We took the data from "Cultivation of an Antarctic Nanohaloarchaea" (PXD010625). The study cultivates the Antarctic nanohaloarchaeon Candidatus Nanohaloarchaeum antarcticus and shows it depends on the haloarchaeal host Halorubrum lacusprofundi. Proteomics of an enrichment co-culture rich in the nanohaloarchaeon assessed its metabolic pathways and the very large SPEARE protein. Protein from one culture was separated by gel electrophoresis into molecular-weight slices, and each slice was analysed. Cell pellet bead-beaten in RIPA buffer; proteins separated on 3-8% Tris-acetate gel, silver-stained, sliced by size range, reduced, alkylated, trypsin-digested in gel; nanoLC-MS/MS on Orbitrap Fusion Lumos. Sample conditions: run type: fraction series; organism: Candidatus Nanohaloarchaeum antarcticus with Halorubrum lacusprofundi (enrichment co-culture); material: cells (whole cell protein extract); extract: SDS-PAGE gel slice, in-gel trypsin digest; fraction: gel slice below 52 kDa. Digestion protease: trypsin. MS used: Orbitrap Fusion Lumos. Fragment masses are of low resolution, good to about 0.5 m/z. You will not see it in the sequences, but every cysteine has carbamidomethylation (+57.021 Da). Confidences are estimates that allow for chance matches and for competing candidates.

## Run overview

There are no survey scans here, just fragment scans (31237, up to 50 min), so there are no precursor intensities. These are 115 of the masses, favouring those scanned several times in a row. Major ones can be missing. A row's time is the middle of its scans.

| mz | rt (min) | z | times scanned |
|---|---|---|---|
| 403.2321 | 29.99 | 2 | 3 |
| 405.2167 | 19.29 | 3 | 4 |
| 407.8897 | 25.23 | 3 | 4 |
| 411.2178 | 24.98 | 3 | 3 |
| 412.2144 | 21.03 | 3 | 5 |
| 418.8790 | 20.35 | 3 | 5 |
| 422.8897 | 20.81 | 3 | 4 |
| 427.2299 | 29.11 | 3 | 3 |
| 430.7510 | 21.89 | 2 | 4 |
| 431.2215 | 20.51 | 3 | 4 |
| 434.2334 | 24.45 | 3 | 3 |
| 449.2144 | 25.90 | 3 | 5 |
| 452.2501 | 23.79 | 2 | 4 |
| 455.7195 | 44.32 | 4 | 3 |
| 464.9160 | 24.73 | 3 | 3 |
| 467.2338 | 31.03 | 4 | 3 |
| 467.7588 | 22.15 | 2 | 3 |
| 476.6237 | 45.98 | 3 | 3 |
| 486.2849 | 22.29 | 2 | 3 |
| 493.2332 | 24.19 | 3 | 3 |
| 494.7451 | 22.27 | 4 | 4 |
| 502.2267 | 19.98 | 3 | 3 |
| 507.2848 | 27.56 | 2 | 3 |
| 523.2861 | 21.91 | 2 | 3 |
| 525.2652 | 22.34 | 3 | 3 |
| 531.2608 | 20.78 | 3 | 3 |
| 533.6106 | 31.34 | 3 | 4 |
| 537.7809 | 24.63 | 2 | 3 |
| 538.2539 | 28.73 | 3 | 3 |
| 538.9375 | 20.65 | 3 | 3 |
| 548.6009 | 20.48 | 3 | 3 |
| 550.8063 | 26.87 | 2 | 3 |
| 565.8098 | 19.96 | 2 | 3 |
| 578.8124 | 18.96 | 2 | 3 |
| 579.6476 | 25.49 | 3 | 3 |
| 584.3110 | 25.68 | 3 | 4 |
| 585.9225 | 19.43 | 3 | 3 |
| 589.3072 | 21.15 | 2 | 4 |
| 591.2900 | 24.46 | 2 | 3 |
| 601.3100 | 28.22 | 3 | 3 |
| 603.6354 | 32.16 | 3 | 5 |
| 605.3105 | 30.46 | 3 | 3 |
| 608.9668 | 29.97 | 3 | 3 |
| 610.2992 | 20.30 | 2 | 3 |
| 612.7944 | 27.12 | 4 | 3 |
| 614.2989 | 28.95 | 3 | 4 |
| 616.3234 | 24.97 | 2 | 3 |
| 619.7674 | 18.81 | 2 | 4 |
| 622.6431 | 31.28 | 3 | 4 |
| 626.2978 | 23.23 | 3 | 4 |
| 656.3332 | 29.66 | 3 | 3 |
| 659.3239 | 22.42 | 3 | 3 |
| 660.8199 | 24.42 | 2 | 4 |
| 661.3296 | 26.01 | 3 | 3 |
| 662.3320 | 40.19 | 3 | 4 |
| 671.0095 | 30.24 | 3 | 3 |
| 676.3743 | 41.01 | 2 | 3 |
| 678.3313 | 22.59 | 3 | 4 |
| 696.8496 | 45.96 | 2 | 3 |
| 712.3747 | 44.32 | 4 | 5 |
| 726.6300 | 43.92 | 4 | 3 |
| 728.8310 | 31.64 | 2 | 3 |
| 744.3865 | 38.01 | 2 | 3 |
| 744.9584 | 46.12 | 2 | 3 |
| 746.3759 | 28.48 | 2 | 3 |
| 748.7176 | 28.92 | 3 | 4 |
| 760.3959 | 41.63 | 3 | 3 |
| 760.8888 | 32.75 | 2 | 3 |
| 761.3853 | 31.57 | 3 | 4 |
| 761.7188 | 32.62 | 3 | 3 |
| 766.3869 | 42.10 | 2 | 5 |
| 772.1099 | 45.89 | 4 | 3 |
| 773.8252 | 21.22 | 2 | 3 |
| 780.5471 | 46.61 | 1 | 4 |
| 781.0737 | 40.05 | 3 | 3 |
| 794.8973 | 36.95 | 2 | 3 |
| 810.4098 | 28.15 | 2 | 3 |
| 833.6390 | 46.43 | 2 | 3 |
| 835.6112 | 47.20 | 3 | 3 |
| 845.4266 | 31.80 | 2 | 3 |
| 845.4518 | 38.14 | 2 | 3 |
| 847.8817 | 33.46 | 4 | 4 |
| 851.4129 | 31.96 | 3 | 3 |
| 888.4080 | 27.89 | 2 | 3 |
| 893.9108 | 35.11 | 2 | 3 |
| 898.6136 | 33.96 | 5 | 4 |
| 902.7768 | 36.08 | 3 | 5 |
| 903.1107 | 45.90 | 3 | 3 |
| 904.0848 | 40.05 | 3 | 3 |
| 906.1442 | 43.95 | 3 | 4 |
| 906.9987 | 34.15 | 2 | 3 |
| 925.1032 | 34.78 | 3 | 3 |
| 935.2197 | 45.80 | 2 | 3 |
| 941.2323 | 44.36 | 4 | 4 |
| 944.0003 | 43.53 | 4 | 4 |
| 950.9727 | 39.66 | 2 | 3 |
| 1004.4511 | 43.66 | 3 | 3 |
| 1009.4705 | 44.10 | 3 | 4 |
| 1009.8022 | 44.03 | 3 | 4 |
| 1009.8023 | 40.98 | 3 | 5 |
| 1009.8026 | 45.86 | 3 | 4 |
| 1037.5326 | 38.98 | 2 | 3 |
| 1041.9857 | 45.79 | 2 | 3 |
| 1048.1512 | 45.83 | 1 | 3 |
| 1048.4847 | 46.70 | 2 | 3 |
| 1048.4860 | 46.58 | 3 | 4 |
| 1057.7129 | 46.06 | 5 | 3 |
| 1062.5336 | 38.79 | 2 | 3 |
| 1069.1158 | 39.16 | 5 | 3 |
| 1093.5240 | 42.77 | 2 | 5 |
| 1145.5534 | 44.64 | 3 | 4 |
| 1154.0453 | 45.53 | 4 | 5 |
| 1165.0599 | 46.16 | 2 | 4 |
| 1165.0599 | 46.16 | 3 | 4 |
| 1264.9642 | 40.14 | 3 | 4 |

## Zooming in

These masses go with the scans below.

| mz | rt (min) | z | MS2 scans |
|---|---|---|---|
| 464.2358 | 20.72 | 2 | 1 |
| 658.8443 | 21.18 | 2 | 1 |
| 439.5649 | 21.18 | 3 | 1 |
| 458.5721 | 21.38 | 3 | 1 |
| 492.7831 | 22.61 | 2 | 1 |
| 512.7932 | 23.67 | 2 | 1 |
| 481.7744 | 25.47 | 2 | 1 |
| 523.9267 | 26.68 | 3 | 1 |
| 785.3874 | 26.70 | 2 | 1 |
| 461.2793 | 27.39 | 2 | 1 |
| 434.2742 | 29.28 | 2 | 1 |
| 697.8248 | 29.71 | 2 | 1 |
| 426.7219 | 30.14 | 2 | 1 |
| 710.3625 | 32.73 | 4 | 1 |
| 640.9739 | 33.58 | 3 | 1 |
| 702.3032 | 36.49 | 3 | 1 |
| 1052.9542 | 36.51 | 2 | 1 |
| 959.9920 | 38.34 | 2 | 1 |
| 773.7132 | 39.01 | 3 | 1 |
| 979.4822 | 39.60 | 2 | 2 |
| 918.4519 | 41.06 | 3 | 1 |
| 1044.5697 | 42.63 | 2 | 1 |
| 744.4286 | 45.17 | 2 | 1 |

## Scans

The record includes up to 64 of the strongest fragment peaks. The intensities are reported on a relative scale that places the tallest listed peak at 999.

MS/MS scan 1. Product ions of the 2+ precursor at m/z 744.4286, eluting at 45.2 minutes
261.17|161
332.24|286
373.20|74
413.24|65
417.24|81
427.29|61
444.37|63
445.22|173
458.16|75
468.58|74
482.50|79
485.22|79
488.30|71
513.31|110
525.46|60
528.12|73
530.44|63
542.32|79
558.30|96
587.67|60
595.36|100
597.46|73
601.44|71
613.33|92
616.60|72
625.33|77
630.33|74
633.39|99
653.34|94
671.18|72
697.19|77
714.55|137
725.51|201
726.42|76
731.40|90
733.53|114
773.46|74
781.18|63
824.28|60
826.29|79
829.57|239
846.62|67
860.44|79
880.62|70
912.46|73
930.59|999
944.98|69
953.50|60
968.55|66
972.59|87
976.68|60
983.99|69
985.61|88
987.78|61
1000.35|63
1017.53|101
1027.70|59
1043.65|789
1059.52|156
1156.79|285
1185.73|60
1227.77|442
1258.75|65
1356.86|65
Peak labels: [(488.30, "y4"), (601.44, "y5 +L"), (714.55, "y6 +L"), (829.57, "y7 +D"), (930.59, "y8 +T"), (1043.65, "y9 +I"), (1156.79, "y10 +L"), (1227.77, "y11 +A"), (1356.86, "y12 +E"), (261.17, "b2 +ME"), (332.24, "b3 +A"), (445.22, "b4 +L"), (558.30, "b5 +I"), (427.29, "b4-H2O"), (417.24, "a4"), (530.44, "a5"), (972.59, "a9")]
Rank 1: MEALITDLLLLSR (0.99)

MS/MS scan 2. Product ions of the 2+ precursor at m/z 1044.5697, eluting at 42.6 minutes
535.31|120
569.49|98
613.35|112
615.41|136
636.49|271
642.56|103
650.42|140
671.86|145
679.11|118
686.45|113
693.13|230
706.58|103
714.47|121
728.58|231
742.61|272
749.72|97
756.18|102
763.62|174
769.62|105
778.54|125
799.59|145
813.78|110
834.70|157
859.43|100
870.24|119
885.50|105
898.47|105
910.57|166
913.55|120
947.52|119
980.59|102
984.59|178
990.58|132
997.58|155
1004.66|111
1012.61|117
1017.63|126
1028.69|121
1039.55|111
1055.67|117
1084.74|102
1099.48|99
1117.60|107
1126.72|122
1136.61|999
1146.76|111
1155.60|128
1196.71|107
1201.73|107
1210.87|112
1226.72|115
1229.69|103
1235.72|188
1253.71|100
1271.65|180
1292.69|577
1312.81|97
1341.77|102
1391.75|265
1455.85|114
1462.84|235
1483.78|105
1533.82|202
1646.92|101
Peak labels: no ion series assigned
Rank 1: none found

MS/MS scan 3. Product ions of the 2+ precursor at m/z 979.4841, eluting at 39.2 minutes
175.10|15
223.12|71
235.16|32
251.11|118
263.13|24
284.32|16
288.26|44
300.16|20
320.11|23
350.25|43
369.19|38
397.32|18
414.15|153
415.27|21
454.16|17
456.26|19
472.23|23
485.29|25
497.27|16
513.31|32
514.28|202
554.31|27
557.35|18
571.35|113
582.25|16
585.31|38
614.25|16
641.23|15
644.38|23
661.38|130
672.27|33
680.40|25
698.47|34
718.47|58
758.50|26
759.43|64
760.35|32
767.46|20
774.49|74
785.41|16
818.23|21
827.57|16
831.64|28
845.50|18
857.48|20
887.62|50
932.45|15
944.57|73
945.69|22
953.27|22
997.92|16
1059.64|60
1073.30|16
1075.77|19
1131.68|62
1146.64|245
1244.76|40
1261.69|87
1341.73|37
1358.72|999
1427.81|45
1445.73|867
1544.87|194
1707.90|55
Peak labels: [(175.10, "y1 +R"), (369.19, "y3 +GH"), (456.26, "y4 +S"), (513.31, "y5 +G"), (944.57, "y10"), (1358.72, "b12"), (1445.73, "b13 +S"), (1427.81, "b13-H2O"), (945.69, "y10 isotope")]
Rank 1: RILYAMHESGVTSGSGHR (0.70)

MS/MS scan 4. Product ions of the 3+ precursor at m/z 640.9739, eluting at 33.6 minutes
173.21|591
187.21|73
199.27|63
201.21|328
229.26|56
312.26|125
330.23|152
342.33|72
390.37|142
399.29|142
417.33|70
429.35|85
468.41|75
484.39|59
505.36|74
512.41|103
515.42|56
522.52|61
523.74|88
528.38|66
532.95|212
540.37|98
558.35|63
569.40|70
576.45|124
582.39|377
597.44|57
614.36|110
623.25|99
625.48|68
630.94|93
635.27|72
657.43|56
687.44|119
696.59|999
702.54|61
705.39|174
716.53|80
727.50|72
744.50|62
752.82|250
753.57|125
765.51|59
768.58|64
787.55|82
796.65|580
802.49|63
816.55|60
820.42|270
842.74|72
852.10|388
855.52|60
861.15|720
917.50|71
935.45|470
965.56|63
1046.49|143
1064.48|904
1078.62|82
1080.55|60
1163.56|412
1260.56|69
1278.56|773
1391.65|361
Peak labels: [(390.37, "y3 +KSR"), (505.36, "y4 +D"), (576.45, "y5 +A"), (705.39, "y6 +E"), (820.42, "y7 +D"), (935.45, "y8 +D"), (468.41, "y8²⁺"), (1064.48, "y9 +E"), (532.95, "y9²⁺"), (1163.56, "y10 +V"), (582.39, "y10²⁺"), (1278.56, "y11 +D"), (1391.65, "y12 +L"), (696.59, "y12²⁺"), (752.82, "y13²⁺ +I"), (796.65, "y14²⁺ +S"), (861.15, "y15²⁺ +E"), (201.21, "b2 +SL"), (330.23, "b3 +E"), (417.33, "b4 +S"), (429.35, "b8²⁺"), (558.35, "y5-H2O"), (802.49, "y7-H2O"), (1046.49, "y9-H2O"), (523.74, "y9-H2O²⁺"), (1260.56, "y11-H2O"), (630.94, "y11-H2O²⁺"), (787.55, "y14-H2O²⁺"), (852.10, "y15-H2O²⁺"), (312.26, "b3-H2O"), (399.29, "b4-H2O"), (512.41, "b5-H2O"), (625.48, "b6-H2O"), (173.21, "a2"), (687.44, "y12-H2O²⁺ or y6-H2O")]
Rank 1: SLESILDVEDDEADKSR (0.99)

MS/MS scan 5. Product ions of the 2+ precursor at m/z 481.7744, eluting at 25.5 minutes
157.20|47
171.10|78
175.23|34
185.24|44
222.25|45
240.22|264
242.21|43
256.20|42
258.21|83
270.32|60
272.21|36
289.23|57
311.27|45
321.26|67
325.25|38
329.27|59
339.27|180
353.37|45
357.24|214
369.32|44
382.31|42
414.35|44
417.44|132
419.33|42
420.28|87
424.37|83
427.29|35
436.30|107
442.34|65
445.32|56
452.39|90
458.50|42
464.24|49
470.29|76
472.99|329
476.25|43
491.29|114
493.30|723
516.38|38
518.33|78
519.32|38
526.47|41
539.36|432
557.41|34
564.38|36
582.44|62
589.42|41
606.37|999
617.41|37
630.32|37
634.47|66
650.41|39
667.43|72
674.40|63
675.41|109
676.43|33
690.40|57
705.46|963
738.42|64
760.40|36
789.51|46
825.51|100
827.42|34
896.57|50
Peak labels: [(175.23, "y1 +R"), (289.23, "y3 +GG"), (436.30, "y4 +F"), (493.30, "y5 +G"), (606.37, "y6 +I"), (705.46, "y7 +V"), (417.44, "y8²⁺ +K"), (258.21, "b2 +EK"), (357.24, "b3 +V"), (470.29, "b4 +I"), (674.40, "b6 +GF"), (157.20, "y1-H2O"), (272.21, "y3-NH3"), (419.33, "y4-NH3"), (476.25, "y5-NH3"), (589.42, "y6-NH3"), (240.22, "b2-H2O"), (339.27, "b3-H2O"), (452.39, "b4-H2O"), (329.27, "a3"), (442.34, "a4"), (472.99, "precursor-H2O²⁺")]
Rank 1: EKVIGFGGR (0.99)

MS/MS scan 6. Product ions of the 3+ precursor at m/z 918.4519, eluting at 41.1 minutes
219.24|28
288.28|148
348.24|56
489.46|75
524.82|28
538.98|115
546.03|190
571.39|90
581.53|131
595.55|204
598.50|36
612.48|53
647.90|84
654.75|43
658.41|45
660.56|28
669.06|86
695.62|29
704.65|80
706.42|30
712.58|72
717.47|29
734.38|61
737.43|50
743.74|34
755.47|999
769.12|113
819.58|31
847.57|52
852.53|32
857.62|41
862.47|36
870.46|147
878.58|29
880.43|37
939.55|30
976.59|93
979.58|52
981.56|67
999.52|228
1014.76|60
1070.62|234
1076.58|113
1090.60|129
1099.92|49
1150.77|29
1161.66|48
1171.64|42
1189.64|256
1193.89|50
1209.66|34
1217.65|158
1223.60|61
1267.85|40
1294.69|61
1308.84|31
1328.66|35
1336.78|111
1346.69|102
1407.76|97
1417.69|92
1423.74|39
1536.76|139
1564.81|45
Peak labels: [(288.28, "y2 +LR"), (571.39, "y5 +PAD"), (658.41, "y6 +S"), (755.47, "y7 +P"), (870.46, "y8 +D"), (999.52, "y9 +E"), (1070.62, "y10 +A"), (1217.65, "y11 +F"), (1346.69, "y12 +E"), (1417.69, "y13 +A"), (1564.81, "y14 +F"), (734.38, "b7"), (847.57, "b8 +L"), (976.59, "b9 +E"), (1090.60, "b10 +N"), (546.03, "b10²⁺"), (1189.64, "b11 +V"), (595.55, "b11²⁺"), (1336.78, "b12 +F"), (669.06, "b12²⁺"), (1407.76, "b13 +A"), (704.65, "b13²⁺"), (1536.76, "b14 +E"), (769.12, "b14²⁺"), (737.43, "y7-H2O"), (852.53, "y8-H2O"), (981.56, "y9-H2O"), (1328.66, "y12-H2O"), (1171.64, "b11-H2O"), (706.42, "a7"), (819.58, "a8"), (1161.66, "a11")]
Rank 1: IPTLDGHLENVFAEFAEDPSPADLR (0.99)

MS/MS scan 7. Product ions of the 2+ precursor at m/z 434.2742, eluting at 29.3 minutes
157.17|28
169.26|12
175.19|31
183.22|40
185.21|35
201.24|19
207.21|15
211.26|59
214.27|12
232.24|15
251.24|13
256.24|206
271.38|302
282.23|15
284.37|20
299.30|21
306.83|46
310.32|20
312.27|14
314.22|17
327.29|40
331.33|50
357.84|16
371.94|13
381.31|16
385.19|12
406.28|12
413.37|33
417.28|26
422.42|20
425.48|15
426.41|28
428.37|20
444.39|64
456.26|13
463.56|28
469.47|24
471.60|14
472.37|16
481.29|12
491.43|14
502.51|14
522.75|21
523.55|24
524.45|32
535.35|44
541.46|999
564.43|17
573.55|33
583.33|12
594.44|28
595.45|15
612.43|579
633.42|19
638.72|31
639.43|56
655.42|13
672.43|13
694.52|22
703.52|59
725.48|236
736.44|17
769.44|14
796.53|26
Peak labels: [(175.19, "y1 +R"), (331.33, "y3 +VG"), (444.39, "y4 +L"), (541.46, "y5 +P"), (271.38, "y5²⁺"), (612.43, "y6 +A"), (306.83, "y6²⁺"), (725.48, "y7 +I"), (796.53, "y8 +A"), (256.24, "b3 +AAI"), (327.29, "b4 +A"), (157.17, "y1-H2O"), (524.45, "y5-NH3"), (594.44, "y6-H2O"), (299.30, "a4")]
Rank 1: AAIAPLVGR (0.99)

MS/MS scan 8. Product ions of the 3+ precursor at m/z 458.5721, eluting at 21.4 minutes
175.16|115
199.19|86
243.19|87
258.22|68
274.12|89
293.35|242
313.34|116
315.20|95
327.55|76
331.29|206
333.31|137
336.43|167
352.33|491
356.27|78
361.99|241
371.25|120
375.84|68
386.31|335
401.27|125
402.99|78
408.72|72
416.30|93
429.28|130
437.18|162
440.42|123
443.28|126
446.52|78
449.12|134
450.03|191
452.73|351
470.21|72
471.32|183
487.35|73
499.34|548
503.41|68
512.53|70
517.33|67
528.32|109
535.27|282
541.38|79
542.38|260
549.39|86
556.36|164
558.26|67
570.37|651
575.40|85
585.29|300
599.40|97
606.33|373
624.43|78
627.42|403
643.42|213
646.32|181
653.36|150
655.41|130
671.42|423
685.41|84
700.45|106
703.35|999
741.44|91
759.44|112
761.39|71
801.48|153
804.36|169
Peak labels: no ion series assigned
Rank 1: unassigned

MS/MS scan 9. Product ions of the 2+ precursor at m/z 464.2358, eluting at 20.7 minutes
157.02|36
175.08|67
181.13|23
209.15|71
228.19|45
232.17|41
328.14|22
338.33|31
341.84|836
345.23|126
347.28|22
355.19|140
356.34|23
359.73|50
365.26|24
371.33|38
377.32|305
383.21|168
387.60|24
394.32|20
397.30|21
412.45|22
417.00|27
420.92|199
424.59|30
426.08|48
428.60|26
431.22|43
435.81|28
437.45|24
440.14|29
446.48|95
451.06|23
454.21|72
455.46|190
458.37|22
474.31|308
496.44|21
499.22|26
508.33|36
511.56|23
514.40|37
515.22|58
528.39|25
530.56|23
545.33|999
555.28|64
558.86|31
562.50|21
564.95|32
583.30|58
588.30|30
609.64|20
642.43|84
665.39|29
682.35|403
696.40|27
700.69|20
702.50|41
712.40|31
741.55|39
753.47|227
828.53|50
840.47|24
Peak labels: [(232.17, "y2 +GR"), (345.23, "y3 +L"), (474.31, "y4 +E"), (545.33, "y5 +A"), (682.35, "y6 +H"), (341.84, "y6²⁺"), (753.47, "y7 +A"), (840.47, "y8 +S"), (420.92, "y8²⁺"), (383.21, "b4"), (454.21, "b5 +A"), (583.30, "b6 +E"), (696.40, "b7 +L"), (665.39, "y6-NH3"), (228.19, "b3-H2O"), (365.26, "b4-H2O"), (355.19, "a4"), (555.28, "a6"), (377.32, "y7²⁺ or b8²⁺"), (455.46, "precursor-H2O²⁺")]
Rank 1: SSAHAELGR (0.99)

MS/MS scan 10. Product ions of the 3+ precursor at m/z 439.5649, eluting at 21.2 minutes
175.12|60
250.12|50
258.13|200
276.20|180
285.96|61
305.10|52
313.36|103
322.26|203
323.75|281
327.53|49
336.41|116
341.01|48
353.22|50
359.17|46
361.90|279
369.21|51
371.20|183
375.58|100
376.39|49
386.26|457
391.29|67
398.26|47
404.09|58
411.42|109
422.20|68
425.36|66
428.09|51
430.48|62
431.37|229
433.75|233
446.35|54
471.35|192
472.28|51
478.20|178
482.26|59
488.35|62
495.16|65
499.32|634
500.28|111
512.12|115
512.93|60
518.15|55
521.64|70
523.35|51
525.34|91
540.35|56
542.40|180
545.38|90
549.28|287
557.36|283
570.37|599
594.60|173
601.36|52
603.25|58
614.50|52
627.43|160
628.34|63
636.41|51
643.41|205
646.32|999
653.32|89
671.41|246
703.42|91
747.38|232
Peak labels: [(276.20, "y2 +EK"), (391.29, "y3 +D"), (478.20, "y4 +S"), (549.28, "y5 +A"), (646.32, "y6 +P"), (323.75, "y6²⁺"), (747.38, "y7 +T"), (258.13, "b2 +RT"), (386.26, "b3 +Q"), (499.32, "b4 +L"), (570.37, "b5 +A"), (671.41, "b6 +T"), (336.41, "b6²⁺"), (369.21, "b3-NH3"), (482.26, "b4-NH3"), (411.42, "b8-H2O²⁺"), (471.35, "a4"), (542.40, "a5"), (433.75, "precursor-H2O³⁺"), (500.28, "b4 isotope")]
Rank 1: RTQLATPASDEK (0.99)

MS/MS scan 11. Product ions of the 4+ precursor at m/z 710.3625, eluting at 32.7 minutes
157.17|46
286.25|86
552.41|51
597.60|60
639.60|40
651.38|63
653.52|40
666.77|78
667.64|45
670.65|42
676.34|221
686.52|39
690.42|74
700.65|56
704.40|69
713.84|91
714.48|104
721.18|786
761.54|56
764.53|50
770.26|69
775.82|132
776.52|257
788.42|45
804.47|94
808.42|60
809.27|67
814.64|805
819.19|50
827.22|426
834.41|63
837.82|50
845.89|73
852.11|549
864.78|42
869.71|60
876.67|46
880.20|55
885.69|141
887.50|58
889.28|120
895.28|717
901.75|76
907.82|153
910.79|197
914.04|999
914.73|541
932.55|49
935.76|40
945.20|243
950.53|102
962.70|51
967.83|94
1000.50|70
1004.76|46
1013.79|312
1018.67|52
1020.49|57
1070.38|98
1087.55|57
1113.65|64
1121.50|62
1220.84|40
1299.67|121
Peak labels: [(704.40, "y6"), (761.54, "y7 +G"), (1018.67, "y10 +SGI"), (721.18, "y13²⁺ +HRE"), (827.22, "y15²⁺ +PD"), (945.20, "y17²⁺ +VH"), (1013.79, "y18²⁺ +H"), (676.34, "y18³⁺"), (1070.38, "y19²⁺ +L"), (713.84, "y19³⁺"), (775.82, "y20³⁺ +W"), (1220.84, "y21²⁺ +D"), (852.11, "y22³⁺ +I"), (914.04, "y24³⁺ +GE"), (950.53, "b8"), (910.79, "b15²⁺"), (1000.50, "y10-H2O"), (932.55, "b8-H2O"), (286.25, "b3 or y2-H2O"), (895.28, "y16²⁺ or y23³⁺")]
Rank 1: VGEIDWLHVHPDHRESGIGSSLLER (0.99)

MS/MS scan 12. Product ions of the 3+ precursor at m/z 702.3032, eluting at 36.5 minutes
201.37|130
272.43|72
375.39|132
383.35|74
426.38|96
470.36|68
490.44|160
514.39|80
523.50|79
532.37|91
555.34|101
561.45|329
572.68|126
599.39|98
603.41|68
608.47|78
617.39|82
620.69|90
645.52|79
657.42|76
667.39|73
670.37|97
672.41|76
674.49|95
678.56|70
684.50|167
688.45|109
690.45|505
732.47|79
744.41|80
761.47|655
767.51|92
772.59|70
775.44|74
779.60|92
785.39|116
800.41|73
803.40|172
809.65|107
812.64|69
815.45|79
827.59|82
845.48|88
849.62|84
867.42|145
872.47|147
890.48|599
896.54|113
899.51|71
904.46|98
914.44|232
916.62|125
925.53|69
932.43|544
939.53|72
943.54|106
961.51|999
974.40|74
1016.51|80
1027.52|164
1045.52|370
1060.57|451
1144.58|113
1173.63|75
Peak labels: [(375.39, "y3 +AER"), (490.44, "y4 +D"), (561.45, "y5 +A"), (690.45, "y6 +E"), (761.47, "y7 +A"), (890.48, "y8 +E"), (961.51, "y9 +A"), (1060.57, "y10 +V"), (1173.63, "y11 +I"), (809.65, "y15²⁺"), (617.39, "b6"), (688.45, "b7 +A"), (803.40, "b8 +D"), (932.43, "b9 +E"), (1045.52, "b10 +I"), (523.50, "b10²⁺"), (1144.58, "b11 +V"), (608.47, "b12²⁺ +A"), (672.41, "y6-H2O"), (744.41, "y7-NH3"), (872.47, "y8-H2O"), (943.54, "y9-H2O"), (383.35, "b4-H2O"), (470.36, "b5-H2O"), (670.37, "b7-H2O"), (785.39, "b8-H2O"), (914.44, "b9-H2O"), (1027.52, "b10-H2O"), (514.39, "b10-H2O²⁺"), (775.44, "a8"), (904.46, "a9"), (201.37, "b4²⁺ or b2"), (599.39, "b12-H2O²⁺ or b6-H2O")]
Rank 1: EAAESEADEIVAEAEADAER (0.90)

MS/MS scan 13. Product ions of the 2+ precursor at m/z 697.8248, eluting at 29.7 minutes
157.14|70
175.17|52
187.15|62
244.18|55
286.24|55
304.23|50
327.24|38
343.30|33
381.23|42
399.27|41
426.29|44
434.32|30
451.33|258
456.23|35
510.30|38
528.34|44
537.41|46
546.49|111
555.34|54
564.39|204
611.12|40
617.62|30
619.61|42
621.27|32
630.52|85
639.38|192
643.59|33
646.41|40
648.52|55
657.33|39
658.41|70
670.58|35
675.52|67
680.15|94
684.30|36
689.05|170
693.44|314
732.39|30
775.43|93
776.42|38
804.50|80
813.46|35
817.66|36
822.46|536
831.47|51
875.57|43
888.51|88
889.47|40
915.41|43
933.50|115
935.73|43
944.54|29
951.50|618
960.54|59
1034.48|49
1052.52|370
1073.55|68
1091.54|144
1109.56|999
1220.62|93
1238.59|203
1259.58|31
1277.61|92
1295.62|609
Peak labels: [(175.17, "y1 +R"), (304.23, "y2 +E"), (451.33, "y3 +F"), (564.39, "y4 +I"), (693.44, "y5 +E"), (822.46, "y6 +E"), (951.50, "y7 +E"), (1052.52, "y8 +T"), (1109.56, "y9 +G"), (1238.59, "y10 +E"), (1295.62, "y11 +G"), (648.52, "y11²⁺"), (343.30, "b4"), (831.47, "b8"), (944.54, "b9 +I"), (1091.54, "b10 +F"), (1220.62, "b11 +E"), (434.32, "y3-NH3"), (804.50, "y6-H2O"), (933.50, "y7-H2O"), (1034.48, "y8-H2O"), (1277.61, "y11-H2O"), (639.38, "y11-H2O²⁺"), (426.29, "b5-H2O"), (684.30, "b7-H2O"), (813.46, "b8-H2O"), (1073.55, "b10-H2O"), (546.49, "y9-H2O²⁺ or y4-H2O"), (689.05, "precursor-H2O²⁺")]
Rank 1: VGEGTEEEIFER (0.99)

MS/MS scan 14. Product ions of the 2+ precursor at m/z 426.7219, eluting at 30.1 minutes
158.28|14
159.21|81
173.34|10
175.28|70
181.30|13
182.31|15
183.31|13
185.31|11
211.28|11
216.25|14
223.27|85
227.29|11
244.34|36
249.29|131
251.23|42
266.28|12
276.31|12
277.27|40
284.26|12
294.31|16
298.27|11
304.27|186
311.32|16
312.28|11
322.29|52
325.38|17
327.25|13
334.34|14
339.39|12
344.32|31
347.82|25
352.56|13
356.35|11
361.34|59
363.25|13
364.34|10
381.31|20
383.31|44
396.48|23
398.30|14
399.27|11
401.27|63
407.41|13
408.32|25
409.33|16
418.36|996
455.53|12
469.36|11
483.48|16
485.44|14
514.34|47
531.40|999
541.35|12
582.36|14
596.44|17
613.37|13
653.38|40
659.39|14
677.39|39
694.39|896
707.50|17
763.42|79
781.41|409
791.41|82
Peak labels: [(175.28, "y1 +R"), (361.34, "y2 +W"), (531.40, "y4 +LG"), (694.39, "y5 +Y"), (347.82, "y5²⁺"), (781.41, "y6 +S"), (322.29, "b3 +ASY"), (344.32, "y2-NH3"), (401.27, "y3-NH3"), (514.34, "y4-NH3"), (677.39, "y5-NH3"), (763.42, "y6-H2O"), (304.27, "b3-H2O")]
Rank 1: ASYLGWR (0.99)

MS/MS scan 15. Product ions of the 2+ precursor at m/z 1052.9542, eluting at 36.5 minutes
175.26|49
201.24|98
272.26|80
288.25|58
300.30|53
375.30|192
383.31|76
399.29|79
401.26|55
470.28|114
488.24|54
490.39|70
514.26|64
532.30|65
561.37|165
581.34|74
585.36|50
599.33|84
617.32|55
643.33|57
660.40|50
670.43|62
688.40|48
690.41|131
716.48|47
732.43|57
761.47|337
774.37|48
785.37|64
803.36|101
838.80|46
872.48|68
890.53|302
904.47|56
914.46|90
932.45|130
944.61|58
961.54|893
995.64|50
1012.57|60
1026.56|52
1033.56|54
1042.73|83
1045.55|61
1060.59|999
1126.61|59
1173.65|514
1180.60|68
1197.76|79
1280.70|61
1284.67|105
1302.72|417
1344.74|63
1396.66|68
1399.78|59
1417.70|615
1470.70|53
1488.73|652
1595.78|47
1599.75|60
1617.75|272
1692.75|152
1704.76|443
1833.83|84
The same neutral mass as scan 12, at another charge and at about the same time. Shared peaks include scan 12's y4, y5, y6, y7, y8, y9, y10 and y11.
Peak labels: [(175.26, "y1 +R"), (375.30, "y3 +AE"), (490.39, "y4 +D"), (561.37, "y5 +A"), (690.41, "y6 +E"), (761.47, "y7 +A"), (890.53, "y8 +E"), (961.54, "y9 +A"), (1060.59, "y10 +V"), (1173.65, "y11 +I"), (1302.72, "y12 +E"), (1417.70, "y13 +D"), (1488.73, "y14 +A"), (1617.75, "y15 +E"), (1704.76, "y16 +S"), (1833.83, "y17 +E"), (201.24, "b2 +EA"), (272.26, "b3 +A"), (401.26, "b4 +E"), (488.24, "b5 +S"), (617.32, "b6 +E"), (688.40, "b7 +A"), (803.36, "b8 +D"), (932.45, "b9 +E"), (1045.55, "b10 +I"), (1344.74, "b13 +VAE"), (872.48, "y8-H2O"), (1284.67, "y12-H2O"), (1399.78, "y13-H2O"), (1470.70, "y14-H2O"), (1599.75, "y15-H2O"), (383.31, "b4-H2O"), (470.28, "b5-H2O"), (599.33, "b6-H2O"), (670.43, "b7-H2O"), (785.37, "b8-H2O"), (914.46, "b9-H2O"), (1126.61, "b11-H2O"), (1197.76, "b12-H2O"), (660.40, "a7"), (904.47, "a9")]
Rank 1: EAAESEADEIVAEAEADAER (0.90)

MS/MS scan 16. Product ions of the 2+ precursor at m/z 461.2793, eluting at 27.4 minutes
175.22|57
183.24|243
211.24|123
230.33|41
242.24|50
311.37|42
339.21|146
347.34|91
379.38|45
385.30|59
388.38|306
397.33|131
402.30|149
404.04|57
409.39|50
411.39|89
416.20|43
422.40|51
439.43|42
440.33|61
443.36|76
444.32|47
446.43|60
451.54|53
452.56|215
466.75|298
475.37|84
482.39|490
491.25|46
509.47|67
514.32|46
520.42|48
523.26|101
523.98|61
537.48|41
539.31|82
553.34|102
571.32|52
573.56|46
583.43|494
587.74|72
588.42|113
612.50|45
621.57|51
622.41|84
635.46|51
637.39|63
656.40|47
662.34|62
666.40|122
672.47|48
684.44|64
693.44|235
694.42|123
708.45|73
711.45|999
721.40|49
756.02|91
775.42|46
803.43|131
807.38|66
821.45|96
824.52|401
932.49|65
Peak labels: [(175.22, "y1 +R"), (385.30, "y3 +PL"), (482.39, "y4 +P"), (583.43, "y5 +T"), (711.45, "y6 +Q"), (824.52, "y7 +L"), (211.24, "b2 +PL"), (339.21, "b3 +Q"), (440.33, "b4 +T"), (537.48, "b5 +P"), (693.44, "y6-H2O"), (347.34, "y6-H2O²⁺"), (520.42, "b5-NH3"), (183.24, "a2"), (311.37, "a3"), (452.56, "precursor-H2O²⁺")]
Rank 1: PLQTPPLR (0.99)

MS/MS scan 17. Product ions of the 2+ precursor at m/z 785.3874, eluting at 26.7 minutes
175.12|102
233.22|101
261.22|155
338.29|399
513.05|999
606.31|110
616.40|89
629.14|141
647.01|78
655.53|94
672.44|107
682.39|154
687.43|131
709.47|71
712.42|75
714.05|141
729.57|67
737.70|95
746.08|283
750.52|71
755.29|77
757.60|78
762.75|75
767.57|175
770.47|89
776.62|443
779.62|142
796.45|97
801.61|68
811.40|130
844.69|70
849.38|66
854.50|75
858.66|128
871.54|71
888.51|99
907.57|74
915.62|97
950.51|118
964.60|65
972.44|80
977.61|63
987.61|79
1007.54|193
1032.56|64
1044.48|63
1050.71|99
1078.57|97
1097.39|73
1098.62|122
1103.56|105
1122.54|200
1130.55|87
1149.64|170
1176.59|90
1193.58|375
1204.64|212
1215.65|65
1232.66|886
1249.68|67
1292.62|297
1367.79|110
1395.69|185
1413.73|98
Peak labels: [(175.12, "y1 +R"), (338.29, "y2 +Y"), (682.39, "y6"), (811.40, "y7 +E"), (513.05, "y9²⁺ +GR"), (655.53, "y12²⁺ +VAD"), (261.22, "b2 +FL"), (888.51, "b8"), (1032.56, "b10 +SG"), (1103.56, "b11 +A"), (1232.66, "b12 +E"), (1395.69, "b13 +Y"), (950.51, "y8-NH3"), (1007.54, "y9-NH3"), (1122.54, "y10-NH3"), (1193.58, "y11-NH3"), (1292.62, "y12-NH3"), (871.54, "b8-NH3"), (1215.65, "b12-NH3"), (233.22, "a2"), (1204.64, "a12"), (776.62, "precursor-H2O²⁺")]
Rank 1: FLVADGRESGAEYR (0.99)

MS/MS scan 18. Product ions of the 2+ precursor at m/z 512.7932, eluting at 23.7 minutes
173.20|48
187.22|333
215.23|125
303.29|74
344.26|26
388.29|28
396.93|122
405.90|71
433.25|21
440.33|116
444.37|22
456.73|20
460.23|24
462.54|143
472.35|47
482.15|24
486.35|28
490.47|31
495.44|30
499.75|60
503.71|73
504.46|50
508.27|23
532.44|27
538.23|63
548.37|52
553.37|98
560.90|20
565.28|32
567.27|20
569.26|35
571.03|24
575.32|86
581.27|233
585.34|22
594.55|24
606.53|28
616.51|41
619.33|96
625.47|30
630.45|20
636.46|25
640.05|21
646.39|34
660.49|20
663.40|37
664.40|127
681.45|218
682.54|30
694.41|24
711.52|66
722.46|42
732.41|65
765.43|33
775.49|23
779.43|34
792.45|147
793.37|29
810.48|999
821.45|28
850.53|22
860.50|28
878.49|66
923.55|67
Peak labels: [(303.29, "y3 +GVK"), (440.33, "y4 +H"), (553.37, "y5 +I"), (681.45, "y6 +Q"), (810.48, "y7 +E"), (923.55, "y8 +L"), (462.54, "y8²⁺"), (215.23, "b2 +TL"), (344.26, "b3 +E"), (472.35, "b4 +Q"), (585.34, "b5 +I"), (722.46, "b6 +H"), (779.43, "b7 +G"), (878.49, "b8 +V"), (663.40, "y6-H2O"), (664.40, "y6-NH3"), (792.45, "y7-H2O"), (396.93, "y7-H2O²⁺"), (567.27, "b5-H2O"), (860.50, "b8-H2O"), (187.22, "a2"), (694.41, "a6"), (850.53, "a8"), (682.54, "y6 isotope")]
Rank 1: TLEQIHGVK (0.99)

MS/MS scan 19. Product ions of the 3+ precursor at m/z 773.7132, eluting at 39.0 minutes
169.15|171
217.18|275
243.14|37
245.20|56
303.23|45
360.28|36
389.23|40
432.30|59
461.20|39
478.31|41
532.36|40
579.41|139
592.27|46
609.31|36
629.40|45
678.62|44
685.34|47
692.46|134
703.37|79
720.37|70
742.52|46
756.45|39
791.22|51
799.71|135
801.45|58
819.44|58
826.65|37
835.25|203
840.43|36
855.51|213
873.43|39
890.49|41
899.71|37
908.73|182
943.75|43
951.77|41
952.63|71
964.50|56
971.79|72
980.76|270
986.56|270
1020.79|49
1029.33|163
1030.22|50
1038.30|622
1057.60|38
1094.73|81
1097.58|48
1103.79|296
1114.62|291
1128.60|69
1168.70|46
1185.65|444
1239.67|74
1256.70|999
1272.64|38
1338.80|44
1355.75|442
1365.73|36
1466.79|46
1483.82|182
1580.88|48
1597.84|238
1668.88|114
Peak labels: [(303.23, "y2 +RK"), (432.30, "y3 +E"), (579.41, "y4 +F"), (692.46, "y5 +L"), (855.51, "y6 +Y"), (986.56, "y7 +M"), (1114.62, "y8 +Q"), (1185.65, "y9 +A"), (1256.70, "y10 +A"), (1355.75, "y11 +V"), (678.62, "y11²⁺"), (1483.82, "y12 +Q"), (742.52, "y12²⁺"), (1597.84, "y13 +N"), (799.71, "y13²⁺"), (1668.88, "y14 +A"), (835.25, "y14²⁺"), (908.73, "y15²⁺ +F"), (980.76, "y17²⁺ +GS"), (1038.30, "y18²⁺ +D"), (1103.79, "y19²⁺ +M"), (245.20, "b2 +IM"), (360.28, "b3 +D"), (964.50, "b9"), (532.36, "b10²⁺ +V"), (1097.58, "y8-NH3"), (1168.70, "y9-NH3"), (1239.67, "y10-NH3"), (1338.80, "y11-NH3"), (1466.79, "y12-NH3"), (1580.88, "y13-NH3"), (1029.33, "y18-H2O²⁺"), (1094.73, "y19-H2O²⁺"), (819.44, "b8-NH3"), (217.18, "a2"), (389.23, "a4")]
Rank 1: IMDGSFANQVAAQMYLFERK (0.99)

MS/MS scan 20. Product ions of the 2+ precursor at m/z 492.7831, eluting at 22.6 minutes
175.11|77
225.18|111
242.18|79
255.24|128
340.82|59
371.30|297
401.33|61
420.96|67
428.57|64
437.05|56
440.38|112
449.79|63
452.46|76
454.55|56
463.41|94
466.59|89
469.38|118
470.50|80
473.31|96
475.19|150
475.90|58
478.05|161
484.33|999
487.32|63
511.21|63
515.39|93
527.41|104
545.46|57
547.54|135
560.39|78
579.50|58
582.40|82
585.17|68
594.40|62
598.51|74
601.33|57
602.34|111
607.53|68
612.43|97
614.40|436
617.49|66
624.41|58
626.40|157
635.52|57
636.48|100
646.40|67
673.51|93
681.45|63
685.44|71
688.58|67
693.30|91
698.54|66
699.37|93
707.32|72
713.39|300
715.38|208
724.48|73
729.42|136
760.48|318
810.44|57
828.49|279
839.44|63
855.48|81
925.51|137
Peak labels: [(175.11, "y1 +R"), (515.39, "y5"), (614.40, "y6 +V"), (729.42, "y7 +D"), (828.49, "y8 +V"), (371.30, "b3 +RVD"), (527.41, "b5 +VG"), (626.40, "b6 +V"), (713.39, "b7 +S"), (685.44, "a7"), (255.24, "y2-NH3 or b5-H2O²⁺")]
Rank 1: RVDVGVSPR (0.99)

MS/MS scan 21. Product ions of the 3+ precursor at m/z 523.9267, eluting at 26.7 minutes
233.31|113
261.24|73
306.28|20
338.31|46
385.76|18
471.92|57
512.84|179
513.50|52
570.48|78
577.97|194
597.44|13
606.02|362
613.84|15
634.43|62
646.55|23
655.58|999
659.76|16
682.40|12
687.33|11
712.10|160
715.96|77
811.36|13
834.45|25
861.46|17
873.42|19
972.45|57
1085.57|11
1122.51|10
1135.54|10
The same neutral mass as scan 17, at another charge and at about the same time. The peaks in common include that scan's b2, y2, y7, y9²⁺ and y12²⁺.
Peak labels: [(338.31, "y2 +YR"), (811.36, "y7"), (512.84, "y9²⁺ +GR"), (570.48, "y10²⁺ +D"), (606.02, "y11²⁺ +A"), (655.58, "y12²⁺ +V"), (712.10, "y13²⁺ +L"), (261.24, "b2 +FL"), (646.55, "y12-H2O²⁺"), (233.31, "a2")]
Rank 1: FLVADGRESGAEYR (0.99)

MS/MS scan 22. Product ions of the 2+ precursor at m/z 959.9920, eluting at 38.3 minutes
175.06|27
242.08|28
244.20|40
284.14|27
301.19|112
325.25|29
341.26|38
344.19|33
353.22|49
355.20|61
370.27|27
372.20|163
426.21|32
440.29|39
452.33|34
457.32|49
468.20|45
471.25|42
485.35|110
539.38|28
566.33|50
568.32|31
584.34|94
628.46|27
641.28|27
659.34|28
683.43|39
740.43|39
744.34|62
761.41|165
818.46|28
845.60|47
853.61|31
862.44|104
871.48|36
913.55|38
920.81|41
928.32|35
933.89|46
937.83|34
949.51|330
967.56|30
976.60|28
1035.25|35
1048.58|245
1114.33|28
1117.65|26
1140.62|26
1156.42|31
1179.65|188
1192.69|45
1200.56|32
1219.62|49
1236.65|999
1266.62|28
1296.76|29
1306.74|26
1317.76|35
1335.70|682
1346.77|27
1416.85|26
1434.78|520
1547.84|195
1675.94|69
Peak labels: [(175.06, "y1 +R"), (761.41, "y6"), (862.44, "y7 +T"), (949.51, "y8 +S"), (1048.58, "y9 +V"), (1179.65, "y10 +M"), (1236.65, "y11 +G"), (1335.70, "y12 +V"), (1434.78, "y13 +V"), (1547.84, "y14 +I"), (1675.94, "y16 +GA"), (244.20, "b2 +DQ"), (301.19, "b3 +G"), (372.20, "b4 +A"), (485.35, "b5 +I"), (584.34, "b6 +V"), (683.43, "b7 +V"), (740.43, "b8 +G"), (871.48, "b9 +M"), (744.34, "y6-NH3"), (1219.62, "y11-NH3"), (1317.76, "y12-H2O"), (1416.85, "y13-H2O"), (284.14, "b3-NH3"), (355.20, "b4-NH3"), (468.20, "b5-NH3"), (566.33, "b6-H2O"), (1140.62, "b12-H2O"), (344.19, "a4"), (457.32, "a5")]
Rank 1: DQGAIVVGMVSTPFNVER (0.99)

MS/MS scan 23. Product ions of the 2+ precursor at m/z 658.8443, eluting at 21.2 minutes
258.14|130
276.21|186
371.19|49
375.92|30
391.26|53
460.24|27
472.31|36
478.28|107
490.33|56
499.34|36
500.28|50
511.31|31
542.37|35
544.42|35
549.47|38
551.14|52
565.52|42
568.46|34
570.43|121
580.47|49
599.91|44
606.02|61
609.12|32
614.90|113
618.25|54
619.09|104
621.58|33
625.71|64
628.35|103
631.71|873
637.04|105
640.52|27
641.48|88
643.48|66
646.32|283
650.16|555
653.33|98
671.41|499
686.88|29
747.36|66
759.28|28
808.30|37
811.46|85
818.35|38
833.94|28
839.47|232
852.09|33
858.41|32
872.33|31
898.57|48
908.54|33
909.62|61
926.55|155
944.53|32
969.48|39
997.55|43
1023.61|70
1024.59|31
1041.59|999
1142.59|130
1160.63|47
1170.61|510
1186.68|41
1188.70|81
The same neutral mass as scan 10, in a different charge state and at about the same time. The peaks in common include scan 10's b4, b5, b6, y2, y3, y4, y6 and y7.
Peak labels: [(276.21, "y2 +EK"), (391.26, "y3 +D"), (478.28, "y4 +S"), (646.32, "y6 +PA"), (747.36, "y7 +T"), (818.35, "y8 +A"), (1160.63, "y11 +TQL"), (258.14, "b2 +RT"), (499.34, "b4 +QL"), (570.43, "b5 +A"), (671.41, "b6 +T"), (839.47, "b8 +PA"), (926.55, "b9 +S"), (1041.59, "b10 +D"), (1170.61, "b11 +E"), (460.24, "y4-H2O"), (628.35, "y6-H2O"), (653.33, "b6-H2O"), (908.54, "b9-H2O"), (1023.61, "b10-H2O"), (542.37, "a5"), (811.46, "a8"), (898.57, "a9"), (1142.59, "y11-H2O or a11"), (650.16, "precursor-H2O²⁺")]
Rank 1: RTQLATPASDEK (0.99)

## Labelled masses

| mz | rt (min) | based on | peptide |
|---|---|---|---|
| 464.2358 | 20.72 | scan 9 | SSAHAELGR |
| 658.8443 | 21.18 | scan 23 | RTQLATPASDEK |
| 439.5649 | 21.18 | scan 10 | RTQLATPASDEK |
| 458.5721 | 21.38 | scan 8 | not assigned |
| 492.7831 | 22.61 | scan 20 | RVDVGVSPR |
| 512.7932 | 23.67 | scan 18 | TLEQIHGVK |
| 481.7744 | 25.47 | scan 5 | EKVIGFGGR |
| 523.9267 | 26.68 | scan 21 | FLVADGRESGAEYR |
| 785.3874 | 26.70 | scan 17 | FLVADGRESGAEYR |
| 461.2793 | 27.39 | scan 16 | PLQTPPLR |
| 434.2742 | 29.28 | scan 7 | AAIAPLVGR |
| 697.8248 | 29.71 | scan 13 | VGEGTEEEIFER |
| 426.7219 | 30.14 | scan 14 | ASYLGWR |
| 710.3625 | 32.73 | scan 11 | VGEIDWLHVHPDHRESGIGSSLLER |
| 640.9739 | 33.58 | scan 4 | SLESILDVEDDEADKSR |
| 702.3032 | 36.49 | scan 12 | EAAESEADEIVAEAEADAER |
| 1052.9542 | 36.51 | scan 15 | EAAESEADEIVAEAEADAER |
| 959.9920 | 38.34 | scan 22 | DQGAIVVGMVSTPFNVER |
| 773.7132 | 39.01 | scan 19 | IMDGSFANQVAAQMYLFERK |
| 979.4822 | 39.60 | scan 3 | RILYAMHESGVTSGSGHR (uncertain) |
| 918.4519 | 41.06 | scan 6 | IPTLDGHLENVFAEFAEDPSPADLR |
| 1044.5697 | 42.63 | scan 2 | not assigned |
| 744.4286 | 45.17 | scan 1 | MEALITDLLLLSR |